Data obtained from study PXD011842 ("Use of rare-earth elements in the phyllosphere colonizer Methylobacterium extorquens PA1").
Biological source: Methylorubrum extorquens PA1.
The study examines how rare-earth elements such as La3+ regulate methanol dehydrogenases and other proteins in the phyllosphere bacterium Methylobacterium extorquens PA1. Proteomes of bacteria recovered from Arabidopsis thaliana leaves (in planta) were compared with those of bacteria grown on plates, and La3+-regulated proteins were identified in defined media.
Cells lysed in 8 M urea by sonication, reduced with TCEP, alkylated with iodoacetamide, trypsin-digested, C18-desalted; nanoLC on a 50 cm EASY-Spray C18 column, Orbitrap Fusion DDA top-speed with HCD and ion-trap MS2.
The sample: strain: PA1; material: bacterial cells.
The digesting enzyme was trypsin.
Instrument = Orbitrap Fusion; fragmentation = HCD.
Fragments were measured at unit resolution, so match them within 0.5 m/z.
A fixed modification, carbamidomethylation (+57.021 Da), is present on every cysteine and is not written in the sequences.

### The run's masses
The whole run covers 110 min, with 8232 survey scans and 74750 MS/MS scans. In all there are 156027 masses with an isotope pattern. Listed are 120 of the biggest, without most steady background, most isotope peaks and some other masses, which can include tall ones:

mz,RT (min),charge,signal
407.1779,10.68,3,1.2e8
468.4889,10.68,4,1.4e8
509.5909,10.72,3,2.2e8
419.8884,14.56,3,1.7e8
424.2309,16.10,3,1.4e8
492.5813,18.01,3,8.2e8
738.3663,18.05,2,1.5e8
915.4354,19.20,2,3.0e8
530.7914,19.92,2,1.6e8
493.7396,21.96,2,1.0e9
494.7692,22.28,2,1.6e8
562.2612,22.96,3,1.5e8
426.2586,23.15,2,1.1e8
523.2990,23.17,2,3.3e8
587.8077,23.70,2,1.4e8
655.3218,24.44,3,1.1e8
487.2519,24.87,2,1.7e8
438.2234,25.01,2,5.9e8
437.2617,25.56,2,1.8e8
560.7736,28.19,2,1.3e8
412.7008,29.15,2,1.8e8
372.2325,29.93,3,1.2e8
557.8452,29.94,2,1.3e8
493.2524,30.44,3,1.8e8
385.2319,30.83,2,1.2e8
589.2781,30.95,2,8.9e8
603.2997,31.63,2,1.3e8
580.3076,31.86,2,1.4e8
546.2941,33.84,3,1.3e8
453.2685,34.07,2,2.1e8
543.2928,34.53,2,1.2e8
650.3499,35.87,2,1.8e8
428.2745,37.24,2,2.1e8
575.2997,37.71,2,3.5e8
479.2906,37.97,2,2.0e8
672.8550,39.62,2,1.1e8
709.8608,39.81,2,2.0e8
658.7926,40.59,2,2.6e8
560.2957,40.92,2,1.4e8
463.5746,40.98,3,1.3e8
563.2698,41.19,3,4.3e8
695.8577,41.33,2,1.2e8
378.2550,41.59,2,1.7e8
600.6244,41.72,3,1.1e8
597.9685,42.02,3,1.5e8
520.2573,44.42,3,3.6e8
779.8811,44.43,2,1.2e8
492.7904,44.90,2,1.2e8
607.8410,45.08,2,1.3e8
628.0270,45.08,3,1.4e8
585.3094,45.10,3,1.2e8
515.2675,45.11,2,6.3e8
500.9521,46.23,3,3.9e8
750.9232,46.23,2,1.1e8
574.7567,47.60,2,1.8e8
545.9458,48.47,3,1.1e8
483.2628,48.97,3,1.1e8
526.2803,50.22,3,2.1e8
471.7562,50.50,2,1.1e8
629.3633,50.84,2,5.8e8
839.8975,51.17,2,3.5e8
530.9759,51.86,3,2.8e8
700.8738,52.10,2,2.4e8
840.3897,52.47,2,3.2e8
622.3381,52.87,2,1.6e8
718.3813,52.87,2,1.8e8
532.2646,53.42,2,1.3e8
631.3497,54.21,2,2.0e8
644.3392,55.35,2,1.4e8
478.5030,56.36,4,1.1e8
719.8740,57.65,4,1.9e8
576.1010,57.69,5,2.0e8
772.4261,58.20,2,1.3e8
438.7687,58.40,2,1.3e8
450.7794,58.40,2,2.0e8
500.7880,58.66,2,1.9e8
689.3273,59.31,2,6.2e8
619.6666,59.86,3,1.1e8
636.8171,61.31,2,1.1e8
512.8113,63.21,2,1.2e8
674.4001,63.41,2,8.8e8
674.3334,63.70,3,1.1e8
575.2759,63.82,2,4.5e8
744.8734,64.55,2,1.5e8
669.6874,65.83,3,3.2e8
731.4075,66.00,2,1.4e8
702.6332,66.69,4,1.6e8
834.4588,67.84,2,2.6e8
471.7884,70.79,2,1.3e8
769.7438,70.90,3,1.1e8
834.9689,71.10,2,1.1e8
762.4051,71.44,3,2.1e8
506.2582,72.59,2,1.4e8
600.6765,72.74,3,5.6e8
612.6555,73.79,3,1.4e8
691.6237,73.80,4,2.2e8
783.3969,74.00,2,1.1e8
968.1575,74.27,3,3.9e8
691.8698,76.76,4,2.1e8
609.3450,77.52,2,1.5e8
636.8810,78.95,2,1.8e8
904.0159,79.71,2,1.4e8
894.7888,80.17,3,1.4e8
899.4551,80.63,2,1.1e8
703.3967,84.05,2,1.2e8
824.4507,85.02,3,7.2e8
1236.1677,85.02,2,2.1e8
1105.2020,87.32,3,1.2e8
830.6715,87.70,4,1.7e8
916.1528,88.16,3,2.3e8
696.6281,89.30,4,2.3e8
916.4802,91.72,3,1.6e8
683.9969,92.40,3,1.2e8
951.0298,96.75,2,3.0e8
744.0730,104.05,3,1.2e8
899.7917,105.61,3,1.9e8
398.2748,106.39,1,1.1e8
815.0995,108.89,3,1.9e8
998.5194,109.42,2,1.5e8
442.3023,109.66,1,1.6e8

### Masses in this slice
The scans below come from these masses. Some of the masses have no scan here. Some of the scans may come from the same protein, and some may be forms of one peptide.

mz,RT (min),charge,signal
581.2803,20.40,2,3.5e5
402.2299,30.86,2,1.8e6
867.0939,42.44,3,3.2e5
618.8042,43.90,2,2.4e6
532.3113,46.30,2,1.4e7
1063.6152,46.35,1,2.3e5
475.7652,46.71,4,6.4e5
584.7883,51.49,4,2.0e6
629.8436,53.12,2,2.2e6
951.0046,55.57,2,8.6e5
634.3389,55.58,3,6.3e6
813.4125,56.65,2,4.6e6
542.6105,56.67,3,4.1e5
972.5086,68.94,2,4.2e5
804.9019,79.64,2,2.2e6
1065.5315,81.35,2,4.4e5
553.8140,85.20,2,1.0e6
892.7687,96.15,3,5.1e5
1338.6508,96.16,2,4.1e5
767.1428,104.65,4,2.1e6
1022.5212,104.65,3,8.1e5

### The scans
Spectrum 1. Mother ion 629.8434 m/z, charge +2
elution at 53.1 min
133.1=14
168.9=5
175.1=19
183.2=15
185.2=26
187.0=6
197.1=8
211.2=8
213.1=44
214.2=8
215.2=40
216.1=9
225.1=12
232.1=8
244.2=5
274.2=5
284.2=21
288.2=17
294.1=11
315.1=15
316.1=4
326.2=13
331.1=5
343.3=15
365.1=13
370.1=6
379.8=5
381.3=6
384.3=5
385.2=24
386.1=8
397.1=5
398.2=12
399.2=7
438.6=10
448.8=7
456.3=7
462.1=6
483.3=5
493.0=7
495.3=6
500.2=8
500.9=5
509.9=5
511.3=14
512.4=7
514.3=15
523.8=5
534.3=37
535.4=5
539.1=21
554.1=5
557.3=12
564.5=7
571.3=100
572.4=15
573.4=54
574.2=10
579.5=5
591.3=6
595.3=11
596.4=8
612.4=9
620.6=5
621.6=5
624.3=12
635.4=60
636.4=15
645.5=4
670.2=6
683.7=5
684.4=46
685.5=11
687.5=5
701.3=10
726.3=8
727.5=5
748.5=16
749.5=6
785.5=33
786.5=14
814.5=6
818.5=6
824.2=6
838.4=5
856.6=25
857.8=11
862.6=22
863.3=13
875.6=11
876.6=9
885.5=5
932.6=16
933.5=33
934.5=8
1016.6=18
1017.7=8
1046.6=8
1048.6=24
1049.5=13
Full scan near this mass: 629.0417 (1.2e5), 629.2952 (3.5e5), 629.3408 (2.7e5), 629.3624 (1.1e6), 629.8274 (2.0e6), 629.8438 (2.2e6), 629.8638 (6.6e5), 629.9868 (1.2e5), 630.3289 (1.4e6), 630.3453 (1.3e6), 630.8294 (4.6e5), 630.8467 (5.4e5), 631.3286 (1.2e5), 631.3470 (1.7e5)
Best match: LPDANITPVYR, near certain, 99%
Source protein: Phosphate-binding protein PstS (Mchl_5180, B7KV03, Methylorubrum extorquens)
Labelled peaks: 635.4 is y5+; 573.4 is y10++; 534.3 is y4+; 933.5 is y8+; 1048.6 is y9+; 862.6 is y7+; 175.1 is y1+; 748.5 is y6+; 636.4 is y5+ 13C; 183.2 is a2+; 511.3 is b5+; 1049.5 is y9+ 13C; 326.2 is b3+; 624.3 is b6+; 211.2 is b2+; 934.5 is y8+ 13C; 512.4 is b5+ 13C; 749.5 is y6+ 13C; 483.3 is a5+; 535.4 is y4+ 13C

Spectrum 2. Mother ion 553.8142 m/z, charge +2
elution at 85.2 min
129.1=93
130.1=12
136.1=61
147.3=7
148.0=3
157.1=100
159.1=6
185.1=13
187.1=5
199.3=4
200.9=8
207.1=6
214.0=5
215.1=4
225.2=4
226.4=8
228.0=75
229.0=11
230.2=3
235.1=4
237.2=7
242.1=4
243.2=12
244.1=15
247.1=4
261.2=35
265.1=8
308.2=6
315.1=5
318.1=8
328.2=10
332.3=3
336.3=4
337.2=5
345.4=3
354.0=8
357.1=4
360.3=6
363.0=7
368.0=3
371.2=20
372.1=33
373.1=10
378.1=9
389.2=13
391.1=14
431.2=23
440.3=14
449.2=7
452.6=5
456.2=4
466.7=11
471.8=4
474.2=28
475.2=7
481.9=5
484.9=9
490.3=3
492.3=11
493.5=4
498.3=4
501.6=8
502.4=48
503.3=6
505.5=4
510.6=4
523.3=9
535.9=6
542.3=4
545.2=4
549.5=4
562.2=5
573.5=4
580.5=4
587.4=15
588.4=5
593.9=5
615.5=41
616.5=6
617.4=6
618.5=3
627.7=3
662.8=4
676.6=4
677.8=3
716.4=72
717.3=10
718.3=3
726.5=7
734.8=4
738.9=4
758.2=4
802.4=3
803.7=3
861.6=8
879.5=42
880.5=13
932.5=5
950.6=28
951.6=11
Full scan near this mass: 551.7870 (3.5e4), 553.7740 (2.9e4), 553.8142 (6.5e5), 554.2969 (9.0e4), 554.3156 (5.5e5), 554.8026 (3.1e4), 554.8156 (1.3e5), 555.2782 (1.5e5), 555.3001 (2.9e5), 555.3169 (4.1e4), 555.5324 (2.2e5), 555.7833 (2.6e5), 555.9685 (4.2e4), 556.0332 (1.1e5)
Best match: (+43.01)-LAYTLIQNK, very likely, 90%
Source protein: Phosphate-binding protein PstS (Mchl_5180, B7KV03, Methylorubrum extorquens)
Labelled peaks: 157.1 is b1+; 129.1 is a1+; 228.0 is b2+; 716.4 is y6+; 136.1 is Y immonium; 502.4 is y4+; 879.5 is y7+; 615.5 is y5+; 261.2 is y2+; 950.6 is y8+; 474.2 is b4-H2O+; 371.2 is y3-H2O+; 244.1 is y2-NH3+; 587.4 is b5-H2O+; 440.3 is y7++; 391.1 is b3+; 389.2 is y3+; 880.5 is y7+ 13C; 243.2 is y2-H2O+; 492.3 is b4+; 951.6 is y8+ 13C; 717.3 is y6+ 13C; 147.3 is y1+; 475.2 is b4-H2O+ 13C; 616.5 is y5+ 13C; 503.3 is y4+ 13C; 588.4 is b5-H2O+ 13C; 493.5 is b4+ 13C

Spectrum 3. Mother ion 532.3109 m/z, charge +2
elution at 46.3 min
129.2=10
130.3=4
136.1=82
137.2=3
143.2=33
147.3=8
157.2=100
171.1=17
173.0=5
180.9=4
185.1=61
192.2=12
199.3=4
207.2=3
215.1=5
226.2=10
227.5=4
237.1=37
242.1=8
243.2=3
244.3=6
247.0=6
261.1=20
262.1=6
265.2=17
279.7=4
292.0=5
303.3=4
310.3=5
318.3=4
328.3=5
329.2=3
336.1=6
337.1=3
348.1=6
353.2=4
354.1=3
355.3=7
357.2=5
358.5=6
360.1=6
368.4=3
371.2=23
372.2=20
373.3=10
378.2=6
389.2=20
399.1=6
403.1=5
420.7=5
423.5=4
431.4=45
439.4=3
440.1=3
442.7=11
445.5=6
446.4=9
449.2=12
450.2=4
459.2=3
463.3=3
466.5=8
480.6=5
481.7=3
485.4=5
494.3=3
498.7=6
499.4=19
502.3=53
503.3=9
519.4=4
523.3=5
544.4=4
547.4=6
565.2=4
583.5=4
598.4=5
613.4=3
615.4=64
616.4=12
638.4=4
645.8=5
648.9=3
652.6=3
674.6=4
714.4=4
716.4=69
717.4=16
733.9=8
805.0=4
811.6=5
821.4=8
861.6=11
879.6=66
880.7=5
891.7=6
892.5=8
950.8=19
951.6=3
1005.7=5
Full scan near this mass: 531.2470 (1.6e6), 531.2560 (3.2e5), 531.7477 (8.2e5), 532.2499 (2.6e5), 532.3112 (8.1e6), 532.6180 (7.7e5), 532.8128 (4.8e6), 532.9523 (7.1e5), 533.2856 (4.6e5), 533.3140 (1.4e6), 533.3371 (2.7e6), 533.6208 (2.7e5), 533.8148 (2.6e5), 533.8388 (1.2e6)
Relative to scan 2, this peptide measures about 43.01 Da lighter. Recurring here: scan 2's y1+, y2+, y3+, y4+, y5+, y6+ and y7+. Shifted by that mass: scan 2's b2+ to 185.1, b4+ to 449.2.
Best match: LAYTLIQNK, near certain, 99%
Source protein: Phosphate-binding protein PstS (Mchl_5180, B7KV03, Methylorubrum extorquens)
Labelled peaks: 157.2 is a2+; 136.1 is Y immonium; 716.4 is y6+; 879.6 is y7+; 615.4 is y5+; 185.1 is b2+; 502.3 is y4+; 371.2 is y3-H2O+; 261.1 is y2+; 389.2 is y3+; 717.4 is y6+ 13C; 449.2 is b4+; 616.4 is y5+ 13C; 129.2 is y1-H2O+; 503.3 is y4+ 13C; 147.3 is y1+; 880.7 is y7+ 13C; 450.2 is b4+ 13C; 544.4 is b5-H2O+

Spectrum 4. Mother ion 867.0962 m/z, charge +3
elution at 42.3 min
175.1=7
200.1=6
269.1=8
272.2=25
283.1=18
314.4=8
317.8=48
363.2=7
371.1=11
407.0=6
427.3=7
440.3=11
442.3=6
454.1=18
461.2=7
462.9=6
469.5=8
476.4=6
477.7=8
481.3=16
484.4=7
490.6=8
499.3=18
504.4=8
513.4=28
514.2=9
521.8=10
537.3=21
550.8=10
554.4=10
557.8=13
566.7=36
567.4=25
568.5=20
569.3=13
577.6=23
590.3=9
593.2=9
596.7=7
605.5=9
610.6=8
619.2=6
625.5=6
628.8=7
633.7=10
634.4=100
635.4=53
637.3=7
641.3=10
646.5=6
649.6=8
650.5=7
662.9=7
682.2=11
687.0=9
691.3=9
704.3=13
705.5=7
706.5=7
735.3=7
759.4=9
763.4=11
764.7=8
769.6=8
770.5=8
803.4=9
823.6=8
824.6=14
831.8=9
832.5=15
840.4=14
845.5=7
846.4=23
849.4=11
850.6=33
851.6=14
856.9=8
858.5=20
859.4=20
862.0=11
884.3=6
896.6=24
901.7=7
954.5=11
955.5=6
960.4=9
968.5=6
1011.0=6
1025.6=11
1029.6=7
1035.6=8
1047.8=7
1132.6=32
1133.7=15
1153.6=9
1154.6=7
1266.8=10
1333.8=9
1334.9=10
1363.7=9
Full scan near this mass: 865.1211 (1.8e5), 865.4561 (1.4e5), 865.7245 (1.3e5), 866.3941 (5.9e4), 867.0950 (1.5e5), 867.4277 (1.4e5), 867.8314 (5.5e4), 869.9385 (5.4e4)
Best match: no confident match

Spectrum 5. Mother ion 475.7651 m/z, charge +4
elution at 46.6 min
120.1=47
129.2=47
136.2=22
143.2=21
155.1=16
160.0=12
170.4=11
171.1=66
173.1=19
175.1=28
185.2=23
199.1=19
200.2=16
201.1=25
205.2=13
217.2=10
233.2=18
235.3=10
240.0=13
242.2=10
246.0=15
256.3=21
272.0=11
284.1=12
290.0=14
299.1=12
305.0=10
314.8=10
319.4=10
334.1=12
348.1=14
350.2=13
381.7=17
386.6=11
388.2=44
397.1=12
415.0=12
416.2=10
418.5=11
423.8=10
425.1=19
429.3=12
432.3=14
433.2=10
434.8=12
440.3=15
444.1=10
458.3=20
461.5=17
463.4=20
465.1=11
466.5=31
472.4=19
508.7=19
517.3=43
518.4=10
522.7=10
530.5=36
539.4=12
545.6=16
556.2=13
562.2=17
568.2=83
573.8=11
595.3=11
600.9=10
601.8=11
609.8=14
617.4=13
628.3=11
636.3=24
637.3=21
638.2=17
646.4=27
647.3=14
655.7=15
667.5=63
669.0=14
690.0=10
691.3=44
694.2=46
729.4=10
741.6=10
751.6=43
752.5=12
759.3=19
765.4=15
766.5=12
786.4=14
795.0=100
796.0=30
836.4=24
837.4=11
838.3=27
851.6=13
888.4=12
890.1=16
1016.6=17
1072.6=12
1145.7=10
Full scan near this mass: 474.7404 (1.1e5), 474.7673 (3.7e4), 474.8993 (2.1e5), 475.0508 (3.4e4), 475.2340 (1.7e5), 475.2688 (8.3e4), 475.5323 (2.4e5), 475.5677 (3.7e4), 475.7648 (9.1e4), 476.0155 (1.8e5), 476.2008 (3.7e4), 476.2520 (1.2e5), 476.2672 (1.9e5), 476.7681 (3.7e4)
Best match: VVLSDLKEKELEEAAAR, near certain, 99%
Source protein: Ketoacyl reductase (BK022_10030, A0A1S1P528, Methylorubrum extorquens)
Labelled peaks: 795.0 is y14++; 568.2 is y15+++; 171.1 is a2+; 694.2 is y12++; 388.2 is y4+; 517.3 is y5+; 751.6 is y13++; 530.5 is y14+++; 175.1 is y1+; 646.4 is y6+; 199.1 is b2+; 759.3 is y7+; 508.7 is y9++; 1016.6 is y9+; 246.0 is y2+; 647.3 is y6+ 13C; 851.6 is y15++; 888.4 is y8+; 1145.7 is y10+; 518.4 is y5+ 13C

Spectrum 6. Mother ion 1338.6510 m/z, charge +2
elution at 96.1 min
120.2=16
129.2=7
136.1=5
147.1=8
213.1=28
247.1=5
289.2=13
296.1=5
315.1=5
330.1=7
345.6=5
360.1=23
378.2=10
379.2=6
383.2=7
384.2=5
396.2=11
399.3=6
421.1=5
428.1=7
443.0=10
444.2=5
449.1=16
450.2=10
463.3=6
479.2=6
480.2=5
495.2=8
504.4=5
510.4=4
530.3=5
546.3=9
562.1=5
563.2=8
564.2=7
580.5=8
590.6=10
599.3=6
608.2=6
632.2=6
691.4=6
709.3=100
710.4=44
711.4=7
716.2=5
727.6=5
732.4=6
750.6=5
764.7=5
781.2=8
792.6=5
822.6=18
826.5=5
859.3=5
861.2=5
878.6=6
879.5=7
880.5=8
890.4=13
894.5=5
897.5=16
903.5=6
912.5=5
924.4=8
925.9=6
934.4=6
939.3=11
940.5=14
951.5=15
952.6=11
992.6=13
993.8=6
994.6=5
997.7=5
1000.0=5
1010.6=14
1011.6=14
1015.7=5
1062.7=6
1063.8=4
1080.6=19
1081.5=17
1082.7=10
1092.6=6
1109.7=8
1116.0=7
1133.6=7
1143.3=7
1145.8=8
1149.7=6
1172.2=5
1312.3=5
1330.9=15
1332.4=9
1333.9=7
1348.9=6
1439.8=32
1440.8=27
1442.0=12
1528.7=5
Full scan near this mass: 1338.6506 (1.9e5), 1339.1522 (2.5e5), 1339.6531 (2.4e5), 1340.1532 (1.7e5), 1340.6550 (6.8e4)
Best match: IVFFTSEDAVQPYVEELPYCAAK, near certain, 99%
Source protein: Ketoacyl reductase (BK022_10030, A0A1S1P528, Methylorubrum extorquens)
Labelled peaks: 709.3 is y6+; 710.4 is y6+ 13C; 1439.8 is y12+; 213.1 is b2+; 1440.8 is y12+ 13C; 360.1 is b3+; 1080.6 is y9+; 822.6 is y7+; 449.1 is y4+; 120.2 is F immonium; 951.5 is y8+; 1010.6 is b9+; 289.2 is y3+; 992.6 is b9-H2O+; 952.6 is y8+ 13C; 939.3 is b8+; 580.5 is a5+; 1109.7 is b10+; 147.1 is y1+; 934.4 is y8-NH3+; 993.8 is b9-H2O+ 13C; 691.4 is y6-H2O+; 479.2 is a4+; 608.2 is b5+; 136.1 is Y immonium

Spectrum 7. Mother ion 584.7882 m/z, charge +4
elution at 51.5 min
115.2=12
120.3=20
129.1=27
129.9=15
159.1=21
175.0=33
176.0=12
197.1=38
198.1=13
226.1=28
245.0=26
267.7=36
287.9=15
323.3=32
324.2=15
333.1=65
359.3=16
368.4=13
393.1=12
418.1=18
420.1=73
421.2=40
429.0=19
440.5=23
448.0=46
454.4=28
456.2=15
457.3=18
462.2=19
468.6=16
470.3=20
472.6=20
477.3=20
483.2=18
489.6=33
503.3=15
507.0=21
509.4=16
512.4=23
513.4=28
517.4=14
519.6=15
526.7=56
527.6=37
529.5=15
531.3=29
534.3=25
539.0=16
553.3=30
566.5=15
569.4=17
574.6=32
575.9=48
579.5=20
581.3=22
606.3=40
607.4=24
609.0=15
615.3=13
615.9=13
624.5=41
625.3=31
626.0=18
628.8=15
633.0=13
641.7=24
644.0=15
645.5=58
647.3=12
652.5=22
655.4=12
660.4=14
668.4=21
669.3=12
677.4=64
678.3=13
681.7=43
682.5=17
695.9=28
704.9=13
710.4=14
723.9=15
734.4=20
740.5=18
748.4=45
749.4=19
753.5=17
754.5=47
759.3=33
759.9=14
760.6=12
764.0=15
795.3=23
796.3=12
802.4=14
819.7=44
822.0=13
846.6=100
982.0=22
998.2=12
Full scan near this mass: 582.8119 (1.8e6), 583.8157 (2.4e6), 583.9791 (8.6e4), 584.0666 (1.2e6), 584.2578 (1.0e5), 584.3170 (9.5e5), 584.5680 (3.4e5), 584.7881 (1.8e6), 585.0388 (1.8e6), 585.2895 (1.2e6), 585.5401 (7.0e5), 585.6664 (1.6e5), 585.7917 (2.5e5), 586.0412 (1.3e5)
Best match: AGKYPQPDDKAFQAAAASADWK, near certain, 99%
Source protein: Phosphate-binding protein PstS (Mchl_5180, B7KV03, Methylorubrum extorquens)
Labelled peaks: 846.6 is y16++; 420.1 is b4+; 333.1 is y2+; 677.4 is y6+; 645.5 is b6+; 448.0 is y3+; 748.4 is y7+; 819.7 is y8+; 606.3 is y5+; 759.3 is b14++; 323.3 is b6++; 159.1 is W immonium; 749.4 is y7+ 13C; 740.5 is y14++; 723.9 is b13++; 517.4 is b5+; 678.3 is y6+ 13C

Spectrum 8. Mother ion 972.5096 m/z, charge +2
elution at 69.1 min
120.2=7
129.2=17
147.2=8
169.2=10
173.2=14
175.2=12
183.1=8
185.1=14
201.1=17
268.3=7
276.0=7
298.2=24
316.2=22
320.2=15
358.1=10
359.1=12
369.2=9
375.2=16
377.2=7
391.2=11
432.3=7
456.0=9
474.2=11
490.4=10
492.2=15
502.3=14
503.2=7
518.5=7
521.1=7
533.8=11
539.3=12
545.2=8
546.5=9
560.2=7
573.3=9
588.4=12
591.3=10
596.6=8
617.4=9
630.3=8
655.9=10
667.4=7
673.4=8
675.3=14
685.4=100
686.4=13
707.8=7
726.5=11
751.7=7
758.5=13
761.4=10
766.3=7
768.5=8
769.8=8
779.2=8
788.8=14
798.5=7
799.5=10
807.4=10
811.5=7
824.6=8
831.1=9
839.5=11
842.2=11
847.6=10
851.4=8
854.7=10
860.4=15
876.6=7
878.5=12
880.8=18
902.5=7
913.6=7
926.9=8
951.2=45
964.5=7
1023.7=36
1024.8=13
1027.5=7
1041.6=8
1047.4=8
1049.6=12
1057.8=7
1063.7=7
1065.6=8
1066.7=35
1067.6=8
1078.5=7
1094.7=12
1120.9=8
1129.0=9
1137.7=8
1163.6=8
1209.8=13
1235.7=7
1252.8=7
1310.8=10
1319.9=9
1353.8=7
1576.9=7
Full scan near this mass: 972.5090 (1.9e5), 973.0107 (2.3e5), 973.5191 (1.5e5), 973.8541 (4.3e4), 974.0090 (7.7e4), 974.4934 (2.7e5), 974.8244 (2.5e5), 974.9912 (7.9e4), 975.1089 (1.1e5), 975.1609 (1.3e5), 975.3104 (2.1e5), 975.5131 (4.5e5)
Best match: TVDFGATDAPLK(+43.01)PAQLEK, very likely, 90%
Source protein: Phosphate-binding protein PstS (Mchl_5180, B7KV03, Methylorubrum extorquens)
Labelled peaks: 685.4 is y6+; 1066.7 is y9+; 298.2 is b3-H2O+; 316.2 is b3+; 129.2 is y1-H2O+; 201.1 is b2+; 860.4 is b9-H2O+; 492.2 is a5+; 173.2 is a2+; 502.3 is b5-H2O+; 686.4 is y6+ 13C; 1049.6 is y9-NH3+; 878.5 is b9+; 588.4 is y5+; 839.5 is y7-NH3+; 533.8 is y9++; 591.3 is b6+; 807.4 is b8+; 573.3 is b6-H2O+; 1137.7 is y10+; 183.1 is b2-H2O+; 1067.6 is y9+ 13C; 147.2 is y1+; 276.0 is y2+; 1353.8 is y12+; 1252.8 is y11+; 1235.7 is y11-NH3+; 667.4 is y6-H2O+; 120.2 is F immonium

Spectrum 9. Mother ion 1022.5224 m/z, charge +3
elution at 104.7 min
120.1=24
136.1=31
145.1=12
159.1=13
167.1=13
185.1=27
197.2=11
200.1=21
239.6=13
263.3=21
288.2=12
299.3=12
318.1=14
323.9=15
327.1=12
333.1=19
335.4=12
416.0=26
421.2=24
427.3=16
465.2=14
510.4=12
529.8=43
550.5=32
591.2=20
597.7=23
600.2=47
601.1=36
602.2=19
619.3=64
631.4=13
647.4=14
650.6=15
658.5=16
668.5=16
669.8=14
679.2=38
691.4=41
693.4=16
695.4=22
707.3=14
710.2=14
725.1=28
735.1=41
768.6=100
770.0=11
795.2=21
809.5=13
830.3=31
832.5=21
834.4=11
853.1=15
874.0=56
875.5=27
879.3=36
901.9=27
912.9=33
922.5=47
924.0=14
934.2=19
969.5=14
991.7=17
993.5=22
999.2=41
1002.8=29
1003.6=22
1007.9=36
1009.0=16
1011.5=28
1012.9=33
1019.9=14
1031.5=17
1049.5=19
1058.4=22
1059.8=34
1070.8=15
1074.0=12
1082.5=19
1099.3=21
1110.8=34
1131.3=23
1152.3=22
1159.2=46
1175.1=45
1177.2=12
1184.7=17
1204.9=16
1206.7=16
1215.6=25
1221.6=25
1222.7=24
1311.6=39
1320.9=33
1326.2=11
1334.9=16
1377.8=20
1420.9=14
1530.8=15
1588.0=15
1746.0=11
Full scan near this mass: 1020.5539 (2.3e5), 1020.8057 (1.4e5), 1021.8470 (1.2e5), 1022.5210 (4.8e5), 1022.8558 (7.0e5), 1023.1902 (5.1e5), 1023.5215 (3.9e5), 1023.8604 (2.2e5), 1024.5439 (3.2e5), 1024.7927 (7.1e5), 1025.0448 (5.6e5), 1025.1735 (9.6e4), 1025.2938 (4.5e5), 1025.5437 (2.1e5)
Best match: N(+0.98)GDKLATELDYVPLPDNVVGLIHEEWK, very likely, 95%
Source protein: Phosphate-binding protein PstS (Mchl_5180, B7KV03, Methylorubrum extorquens)
Labelled peaks: 768.6 is y13++; 874.0 is y15++; 600.2 is b6+; 529.8 is b10++; 1110.8 is y9+; 1320.9 is b12+; 550.5 is y14+++; 830.3 is b8+; 136.1 is Y immonium; 1011.5 is y8+; 416.0 is b8++ or b4+; 1221.6 is b11+; 1222.7 is b11+ 13C; 1058.4 is b10+; 591.2 is y4+; 333.1 is y2+; 1530.8 is b14+; 969.5 is b18-H2O++; 159.1 is W immonium; 145.1 is a2+; 288.2 is b3+; 1326.2 is y23++; 1746.0 is y15+

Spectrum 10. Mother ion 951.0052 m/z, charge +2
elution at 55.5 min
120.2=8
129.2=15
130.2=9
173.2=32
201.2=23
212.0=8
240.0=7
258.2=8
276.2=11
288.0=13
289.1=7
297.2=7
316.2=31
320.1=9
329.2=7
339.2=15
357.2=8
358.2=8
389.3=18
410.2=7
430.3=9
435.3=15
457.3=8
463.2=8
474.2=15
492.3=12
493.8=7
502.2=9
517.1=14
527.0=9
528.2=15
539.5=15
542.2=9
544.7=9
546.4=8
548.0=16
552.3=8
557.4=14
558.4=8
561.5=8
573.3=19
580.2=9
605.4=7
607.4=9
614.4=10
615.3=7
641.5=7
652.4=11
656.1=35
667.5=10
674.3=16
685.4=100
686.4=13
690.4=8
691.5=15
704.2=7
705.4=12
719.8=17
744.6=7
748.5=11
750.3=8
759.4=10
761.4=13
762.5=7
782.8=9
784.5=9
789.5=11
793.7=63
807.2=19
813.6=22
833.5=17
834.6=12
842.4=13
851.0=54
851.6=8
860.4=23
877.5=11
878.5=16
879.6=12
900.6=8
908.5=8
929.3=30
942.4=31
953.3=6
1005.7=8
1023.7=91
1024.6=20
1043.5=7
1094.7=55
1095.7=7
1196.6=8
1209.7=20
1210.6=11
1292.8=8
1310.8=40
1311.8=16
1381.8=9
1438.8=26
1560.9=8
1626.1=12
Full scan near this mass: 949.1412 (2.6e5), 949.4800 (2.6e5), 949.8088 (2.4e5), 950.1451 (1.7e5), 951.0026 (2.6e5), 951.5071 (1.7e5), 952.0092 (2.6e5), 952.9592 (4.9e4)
Against scan 8, this peptide measures about 43.01 Da lighter. Shared peaks include scan 8's b2+, b3+, b9+, y2+ and y6+. Moved by the same mass: scan 8's y9+ to 1023.7, y10+ to 1094.7, y11+ to 1209.7, y12+ to 1310.8.
Best match: TVDFGATDAPLKPAQLEK, near certain, 99%
Source protein: Phosphate-binding protein PstS (Mchl_5180, B7KV03, Methylorubrum extorquens)
Labelled peaks: 685.4 is y6+; 1023.7 is y9+; 793.7 is y15++; 1094.7 is y10+; 851.0 is y16++; 1310.8 is y12+; 656.1 is y12++; 173.2 is a2+; 942.4 is precursor-H2O++; 316.2 is b3+; 1438.8 is y14+; 860.4 is b9-H2O+; 201.2 is b2+; 813.6 is y7+; 1024.6 is y9+ 13C; 1209.7 is y11+; 573.3 is b6-H2O+; 389.3 is y3+; 878.5 is b9+; 548.0 is y10++; 674.3 is b7-H2O+; 1311.8 is y12+ 13C; 691.5 is y13++; 435.3 is a4+; 129.2 is y1-H2O+; 686.4 is y6+ 13C; 492.3 is a5+; 789.5 is b8-H2O+; 276.2 is y2+; 1210.6 is y11+ 13C; 1381.8 is y13+; 463.2 is b4+; 1292.8 is y12-H2O+; 258.2 is y2-H2O+; 1005.7 is y9-H2O+; 900.6 is y17++; 120.2 is F immonium; 605.4 is y11++; 1095.7 is y10+ 13C

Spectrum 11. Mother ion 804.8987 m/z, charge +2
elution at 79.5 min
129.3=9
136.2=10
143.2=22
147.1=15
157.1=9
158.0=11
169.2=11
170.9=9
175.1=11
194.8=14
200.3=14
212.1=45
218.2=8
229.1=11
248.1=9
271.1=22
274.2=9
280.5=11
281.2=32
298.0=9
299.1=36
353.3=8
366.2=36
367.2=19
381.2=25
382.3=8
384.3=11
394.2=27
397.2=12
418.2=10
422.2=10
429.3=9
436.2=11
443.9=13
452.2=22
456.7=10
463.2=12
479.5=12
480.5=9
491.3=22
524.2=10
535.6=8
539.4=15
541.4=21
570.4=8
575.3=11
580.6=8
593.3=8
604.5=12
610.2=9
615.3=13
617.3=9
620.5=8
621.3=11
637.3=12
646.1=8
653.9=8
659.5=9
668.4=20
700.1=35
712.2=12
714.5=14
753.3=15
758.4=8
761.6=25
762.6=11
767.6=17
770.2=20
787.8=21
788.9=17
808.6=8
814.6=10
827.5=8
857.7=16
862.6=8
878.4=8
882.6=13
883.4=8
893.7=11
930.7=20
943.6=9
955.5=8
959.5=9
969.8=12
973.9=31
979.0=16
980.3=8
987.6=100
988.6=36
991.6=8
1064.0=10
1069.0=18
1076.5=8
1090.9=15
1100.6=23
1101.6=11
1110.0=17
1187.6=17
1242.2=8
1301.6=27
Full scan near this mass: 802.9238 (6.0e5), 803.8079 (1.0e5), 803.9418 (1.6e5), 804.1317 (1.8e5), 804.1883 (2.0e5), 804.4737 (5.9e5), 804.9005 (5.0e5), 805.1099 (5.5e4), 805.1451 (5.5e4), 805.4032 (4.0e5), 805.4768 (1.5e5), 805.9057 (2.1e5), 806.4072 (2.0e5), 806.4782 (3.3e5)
Best match: (-17.03)-QVPNSIGYVESAYAK, near certain, 99%
Source protein: Phosphate-binding protein PstS (Mchl_5180, B7KV03, Methylorubrum extorquens)
Labelled peaks: 987.6 is y9+; 988.6 is y9+ 13C; 700.1 is y13++; 394.2 is a4+; 1301.6 is y12+; 381.2 is y3+; 1100.6 is y10+; 452.2 is y4+; 491.3 is b5-H2O+; 668.4 is y6+; 930.7 is y8+; 767.6 is y7+; 1187.6 is y11+; 539.4 is y5+; 147.1 is y1+; 384.3 is y7++; 1101.6 is y10+ 13C; 422.2 is b4+; 136.2 is Y immonium; 218.2 is y2+; 382.3 is y3+ 13C

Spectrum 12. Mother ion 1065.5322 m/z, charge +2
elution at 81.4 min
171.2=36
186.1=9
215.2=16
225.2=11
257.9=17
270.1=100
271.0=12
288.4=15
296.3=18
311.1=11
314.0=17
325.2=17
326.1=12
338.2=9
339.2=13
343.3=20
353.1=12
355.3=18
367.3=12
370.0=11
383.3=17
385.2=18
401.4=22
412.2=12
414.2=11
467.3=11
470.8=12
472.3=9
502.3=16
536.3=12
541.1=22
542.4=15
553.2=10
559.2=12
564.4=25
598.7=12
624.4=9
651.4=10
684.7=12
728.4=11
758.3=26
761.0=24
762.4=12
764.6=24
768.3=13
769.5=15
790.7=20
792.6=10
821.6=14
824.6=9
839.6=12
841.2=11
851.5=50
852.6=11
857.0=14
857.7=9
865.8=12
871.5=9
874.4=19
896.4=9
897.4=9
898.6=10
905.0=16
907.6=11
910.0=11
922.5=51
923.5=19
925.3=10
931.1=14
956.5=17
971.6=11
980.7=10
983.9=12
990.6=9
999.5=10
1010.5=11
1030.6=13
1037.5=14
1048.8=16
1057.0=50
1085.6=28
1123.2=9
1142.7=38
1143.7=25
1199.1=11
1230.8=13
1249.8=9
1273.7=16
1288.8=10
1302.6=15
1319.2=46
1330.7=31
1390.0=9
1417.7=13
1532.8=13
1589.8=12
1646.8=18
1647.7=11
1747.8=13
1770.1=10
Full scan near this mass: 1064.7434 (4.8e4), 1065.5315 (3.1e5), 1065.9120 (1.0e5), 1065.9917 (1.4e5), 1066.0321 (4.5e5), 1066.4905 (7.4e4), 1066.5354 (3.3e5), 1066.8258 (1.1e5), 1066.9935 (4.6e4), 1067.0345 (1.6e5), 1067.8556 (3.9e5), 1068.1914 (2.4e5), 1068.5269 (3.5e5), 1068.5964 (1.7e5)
Best match: VAVITGGDSGMGYASAEYLLR, near certain, 99%
Source protein: Ketoacyl reductase (BK022_10030, A0A1S1P528, Methylorubrum extorquens)
Labelled peaks: 270.1 is b3+; 922.5 is y8+; 851.5 is y7+; 1057.0 is precursor-H2O++; 1142.7 is y10+; 171.2 is b2+; 1330.7 is y12+; 1085.6 is y9+; 564.4 is y4+; 1143.7 is y10+ 13C; 764.6 is y6+; 401.4 is y3+; 874.4 is y17++; 923.5 is y8+ 13C; 1646.8 is y16+; 355.3 is a4+; 383.3 is b4+; 1273.7 is y11+; 288.4 is y2+; 931.1 is y18++; 1417.7 is y13+; 1532.8 is y14+; 1747.8 is y17+; 839.6 is b10-H2O+; 1589.8 is y15+; 1647.7 is y16+ 13C; 852.6 is y7+ 13C; 980.7 is y19++; 857.7 is b10+

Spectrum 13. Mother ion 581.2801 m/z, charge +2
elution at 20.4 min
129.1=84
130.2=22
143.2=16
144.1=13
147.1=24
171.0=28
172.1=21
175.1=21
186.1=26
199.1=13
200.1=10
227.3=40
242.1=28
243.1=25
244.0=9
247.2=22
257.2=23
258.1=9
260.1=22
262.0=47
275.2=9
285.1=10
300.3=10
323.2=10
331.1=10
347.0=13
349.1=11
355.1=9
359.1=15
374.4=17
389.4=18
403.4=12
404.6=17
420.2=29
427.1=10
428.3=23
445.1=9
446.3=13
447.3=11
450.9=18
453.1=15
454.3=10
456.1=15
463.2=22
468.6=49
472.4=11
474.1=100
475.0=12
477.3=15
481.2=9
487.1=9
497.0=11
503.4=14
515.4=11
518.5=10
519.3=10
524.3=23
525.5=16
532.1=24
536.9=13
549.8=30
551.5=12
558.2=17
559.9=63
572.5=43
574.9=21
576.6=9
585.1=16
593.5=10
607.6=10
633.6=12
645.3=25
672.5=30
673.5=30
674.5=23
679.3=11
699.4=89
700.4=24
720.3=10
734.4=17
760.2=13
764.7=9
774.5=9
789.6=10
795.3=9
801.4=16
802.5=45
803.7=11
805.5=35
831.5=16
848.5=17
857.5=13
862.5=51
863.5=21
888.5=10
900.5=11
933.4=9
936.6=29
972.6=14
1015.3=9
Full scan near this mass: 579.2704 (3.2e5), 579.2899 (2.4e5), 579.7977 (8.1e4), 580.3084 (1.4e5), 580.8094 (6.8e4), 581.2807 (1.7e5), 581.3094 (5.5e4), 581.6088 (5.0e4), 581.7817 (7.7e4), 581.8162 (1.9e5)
Best match: (+43.01)-AGKYPQPDDK, very likely, 85%; else anything else, long shot, 15%
Source protein: Phosphate-binding protein PstS (Mchl_5180, B7KV03, Methylorubrum extorquens)
Labelled peaks: 474.1 is y4+; 699.4 is y6+; 129.1 is y1-H2O+; 862.5 is y7+; 262.0 is y2+; 572.5 is precursor-H2O++; 147.1 is y1+; 700.4 is y6+ 13C; 463.2 is b4+; 863.5 is y7+ 13C; 446.3 is b4-NH3+; 475.0 is y4+ 13C; 900.5 is b8+; 300.3 is b3+; 445.1 is b4-H2O+; 1015.3 is b9+

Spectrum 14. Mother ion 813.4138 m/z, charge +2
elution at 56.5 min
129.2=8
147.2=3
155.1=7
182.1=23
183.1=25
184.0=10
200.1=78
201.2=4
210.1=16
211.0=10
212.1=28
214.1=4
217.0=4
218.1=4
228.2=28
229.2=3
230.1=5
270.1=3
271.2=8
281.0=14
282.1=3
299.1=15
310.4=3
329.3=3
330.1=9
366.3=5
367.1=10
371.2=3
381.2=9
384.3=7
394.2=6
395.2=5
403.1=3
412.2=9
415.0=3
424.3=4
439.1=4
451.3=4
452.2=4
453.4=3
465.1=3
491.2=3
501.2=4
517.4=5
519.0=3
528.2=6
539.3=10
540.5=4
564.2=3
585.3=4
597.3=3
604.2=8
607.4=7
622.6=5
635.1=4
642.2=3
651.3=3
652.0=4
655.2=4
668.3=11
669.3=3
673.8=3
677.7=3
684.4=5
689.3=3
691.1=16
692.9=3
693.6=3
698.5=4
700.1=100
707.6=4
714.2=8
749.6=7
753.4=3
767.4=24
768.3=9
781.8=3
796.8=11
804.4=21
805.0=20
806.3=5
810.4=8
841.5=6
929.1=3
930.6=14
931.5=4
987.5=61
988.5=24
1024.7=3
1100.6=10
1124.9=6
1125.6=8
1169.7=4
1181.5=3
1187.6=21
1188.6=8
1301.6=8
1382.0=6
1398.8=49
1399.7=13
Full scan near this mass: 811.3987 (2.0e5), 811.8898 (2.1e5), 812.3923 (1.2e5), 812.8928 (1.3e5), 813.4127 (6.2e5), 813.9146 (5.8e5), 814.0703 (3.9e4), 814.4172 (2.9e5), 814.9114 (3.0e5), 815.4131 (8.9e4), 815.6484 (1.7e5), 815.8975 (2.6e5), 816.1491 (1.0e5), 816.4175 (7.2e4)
Compared with scan 11, this peptide measures about 17.03 Da heavier. Shared peaks include scan 11's y7+, y7++, y8+, y9+, y10+, y11+, y12+ and y13++.
Best match: QVPNSIGYVESAYAK, near certain, 99%
Source protein: Phosphate-binding protein PstS (Mchl_5180, B7KV03, Methylorubrum extorquens)
Labelled peaks: 700.1 is y13++; 200.1 is a2+; 987.5 is y9+; 1398.8 is y13+; 228.2 is b2+; 767.4 is y7+; 988.5 is y9+ 13C; 1187.6 is y11+; 804.4 is precursor-H2O++; 210.1 is b2-H2O+; 691.1 is y13-H2O++; 930.6 is y8+; 1399.7 is y13+ 13C; 668.3 is y6+; 539.3 is y5+; 1100.6 is y10+; 381.2 is y3+; 768.3 is y7+ 13C; 1188.6 is y11+ 13C; 1301.6 is y12+; 384.3 is y7++; 841.5 is b8-H2O+; 218.1 is y2+; 1169.7 is y11-H2O+; 931.5 is y8+ 13C; 147.2 is y1+; 669.3 is y6+ 13C

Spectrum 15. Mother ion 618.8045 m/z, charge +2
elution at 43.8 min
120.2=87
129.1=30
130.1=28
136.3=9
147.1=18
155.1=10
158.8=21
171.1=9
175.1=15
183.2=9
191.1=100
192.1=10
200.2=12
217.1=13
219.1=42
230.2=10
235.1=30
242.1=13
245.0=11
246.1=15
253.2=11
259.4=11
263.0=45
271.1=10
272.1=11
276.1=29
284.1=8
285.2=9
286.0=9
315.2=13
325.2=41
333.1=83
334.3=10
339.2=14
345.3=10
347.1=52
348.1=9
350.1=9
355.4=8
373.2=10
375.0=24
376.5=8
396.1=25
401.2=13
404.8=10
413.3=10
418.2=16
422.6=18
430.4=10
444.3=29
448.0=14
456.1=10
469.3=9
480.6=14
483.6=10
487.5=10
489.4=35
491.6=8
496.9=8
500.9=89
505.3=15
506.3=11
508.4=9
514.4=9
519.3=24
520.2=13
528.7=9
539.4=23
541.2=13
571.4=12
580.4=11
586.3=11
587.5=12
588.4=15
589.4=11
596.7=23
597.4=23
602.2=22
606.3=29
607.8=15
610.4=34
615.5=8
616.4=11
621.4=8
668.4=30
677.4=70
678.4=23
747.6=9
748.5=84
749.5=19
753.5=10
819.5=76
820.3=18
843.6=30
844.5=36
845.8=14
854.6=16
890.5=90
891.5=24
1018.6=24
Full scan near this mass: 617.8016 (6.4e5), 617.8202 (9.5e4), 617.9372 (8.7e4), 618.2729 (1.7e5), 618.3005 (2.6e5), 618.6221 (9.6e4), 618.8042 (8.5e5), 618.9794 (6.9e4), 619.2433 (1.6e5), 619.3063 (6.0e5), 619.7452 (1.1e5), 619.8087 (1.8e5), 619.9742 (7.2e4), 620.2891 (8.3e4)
Against scan 7, this peptide measures about 1099.53 Da lighter. Recurring here: that scan's y2+, y3+, y5+, y6+, y7+ and y8+.
Best match: AFQAAAASADWK, near certain, 99%
Source protein: Phosphate-binding protein PstS (Mchl_5180, B7KV03, Methylorubrum extorquens)
Labelled peaks: 191.1 is a2+; 890.5 is y9+; 120.2 is F immonium; 748.5 is y7+; 333.1 is y2+; 819.5 is y8+; 677.4 is y6+; 347.1 is b3+; 219.1 is b2+; 489.4 is b5+; 129.1 is y1-H2O+; 606.3 is y5+; 891.5 is y9+ 13C; 1018.6 is y10+; 519.3 is y4+; 678.4 is y6+ 13C; 749.5 is y7+ 13C; 147.1 is y1+; 418.2 is b4+; 448.0 is y3+; 401.2 is b4-NH3+; 315.2 is y2-H2O+

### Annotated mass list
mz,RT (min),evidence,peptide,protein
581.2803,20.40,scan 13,(+43.01)-AGKYPQPDDK,Phosphate-binding protein PstS (B7KV03)
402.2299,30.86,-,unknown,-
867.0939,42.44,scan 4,unknown,-
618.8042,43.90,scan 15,AFQAAAASADWK,Phosphate-binding protein PstS (B7KV03)
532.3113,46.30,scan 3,LAYTLIQNK,Phosphate-binding protein PstS (B7KV03)
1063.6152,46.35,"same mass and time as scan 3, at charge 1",LAYTLIQNK,Phosphate-binding protein PstS (B7KV03)
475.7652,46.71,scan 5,VVLSDLKEKELEEAAAR,Ketoacyl reductase (A0A1S1P528)
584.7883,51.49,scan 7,AGKYPQPDDKAFQAAAASADWK,Phosphate-binding protein PstS (B7KV03)
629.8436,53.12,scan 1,LPDANITPVYR,Phosphate-binding protein PstS (B7KV03)
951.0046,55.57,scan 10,TVDFGATDAPLKPAQLEK,Phosphate-binding protein PstS (B7KV03)
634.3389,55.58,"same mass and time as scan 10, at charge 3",TVDFGATDAPLKPAQLEK,Phosphate-binding protein PstS (B7KV03)
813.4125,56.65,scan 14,QVPNSIGYVESAYAK,Phosphate-binding protein PstS (B7KV03)
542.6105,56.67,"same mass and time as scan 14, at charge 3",QVPNSIGYVESAYAK,Phosphate-binding protein PstS (B7KV03)
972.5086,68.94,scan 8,TVDFGATDAPLK(+43.01)PAQLEK,Phosphate-binding protein PstS (B7KV03)
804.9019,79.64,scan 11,(-17.03)-QVPNSIGYVESAYAK,Phosphate-binding protein PstS (B7KV03)
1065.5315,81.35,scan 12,VAVITGGDSGMGYASAEYLLR,Ketoacyl reductase (A0A1S1P528)
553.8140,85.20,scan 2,(+43.01)-LAYTLIQNK,Phosphate-binding protein PstS (B7KV03)
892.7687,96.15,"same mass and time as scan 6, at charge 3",IVFFTSEDAVQPYVEELPYCAAK,Ketoacyl reductase (A0A1S1P528)
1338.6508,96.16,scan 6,IVFFTSEDAVQPYVEELPYCAAK,Ketoacyl reductase (A0A1S1P528)
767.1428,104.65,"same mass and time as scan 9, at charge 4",N(+0.98)GDKLATELDYVPLPDNVVGLIHEEWK,Phosphate-binding protein PstS (B7KV03)
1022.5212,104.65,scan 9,N(+0.98)GDKLATELDYVPLPDNVVGLIHEEWK,Phosphate-binding protein PstS (B7KV03)

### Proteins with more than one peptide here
- Scans 1, 2, 3, 7, 8, 9, 10, 11, 13, 14 and 15: 8 peptides of Phosphate-binding protein PstS (Mchl_5180, B7KV03, Methylorubrum extorquens). These scans cover residues 71-88, 147-157, 208-222, 226-256 and 307-333 of its 346 residues.
- Scans 5, 6 and 12: 3 peptides of Ketoacyl reductase (BK022_10030, A0A1S1P528, Methylorubrum extorquens). These scans cover residues 9-29, 34-50 and 139-161 of its 268 residues.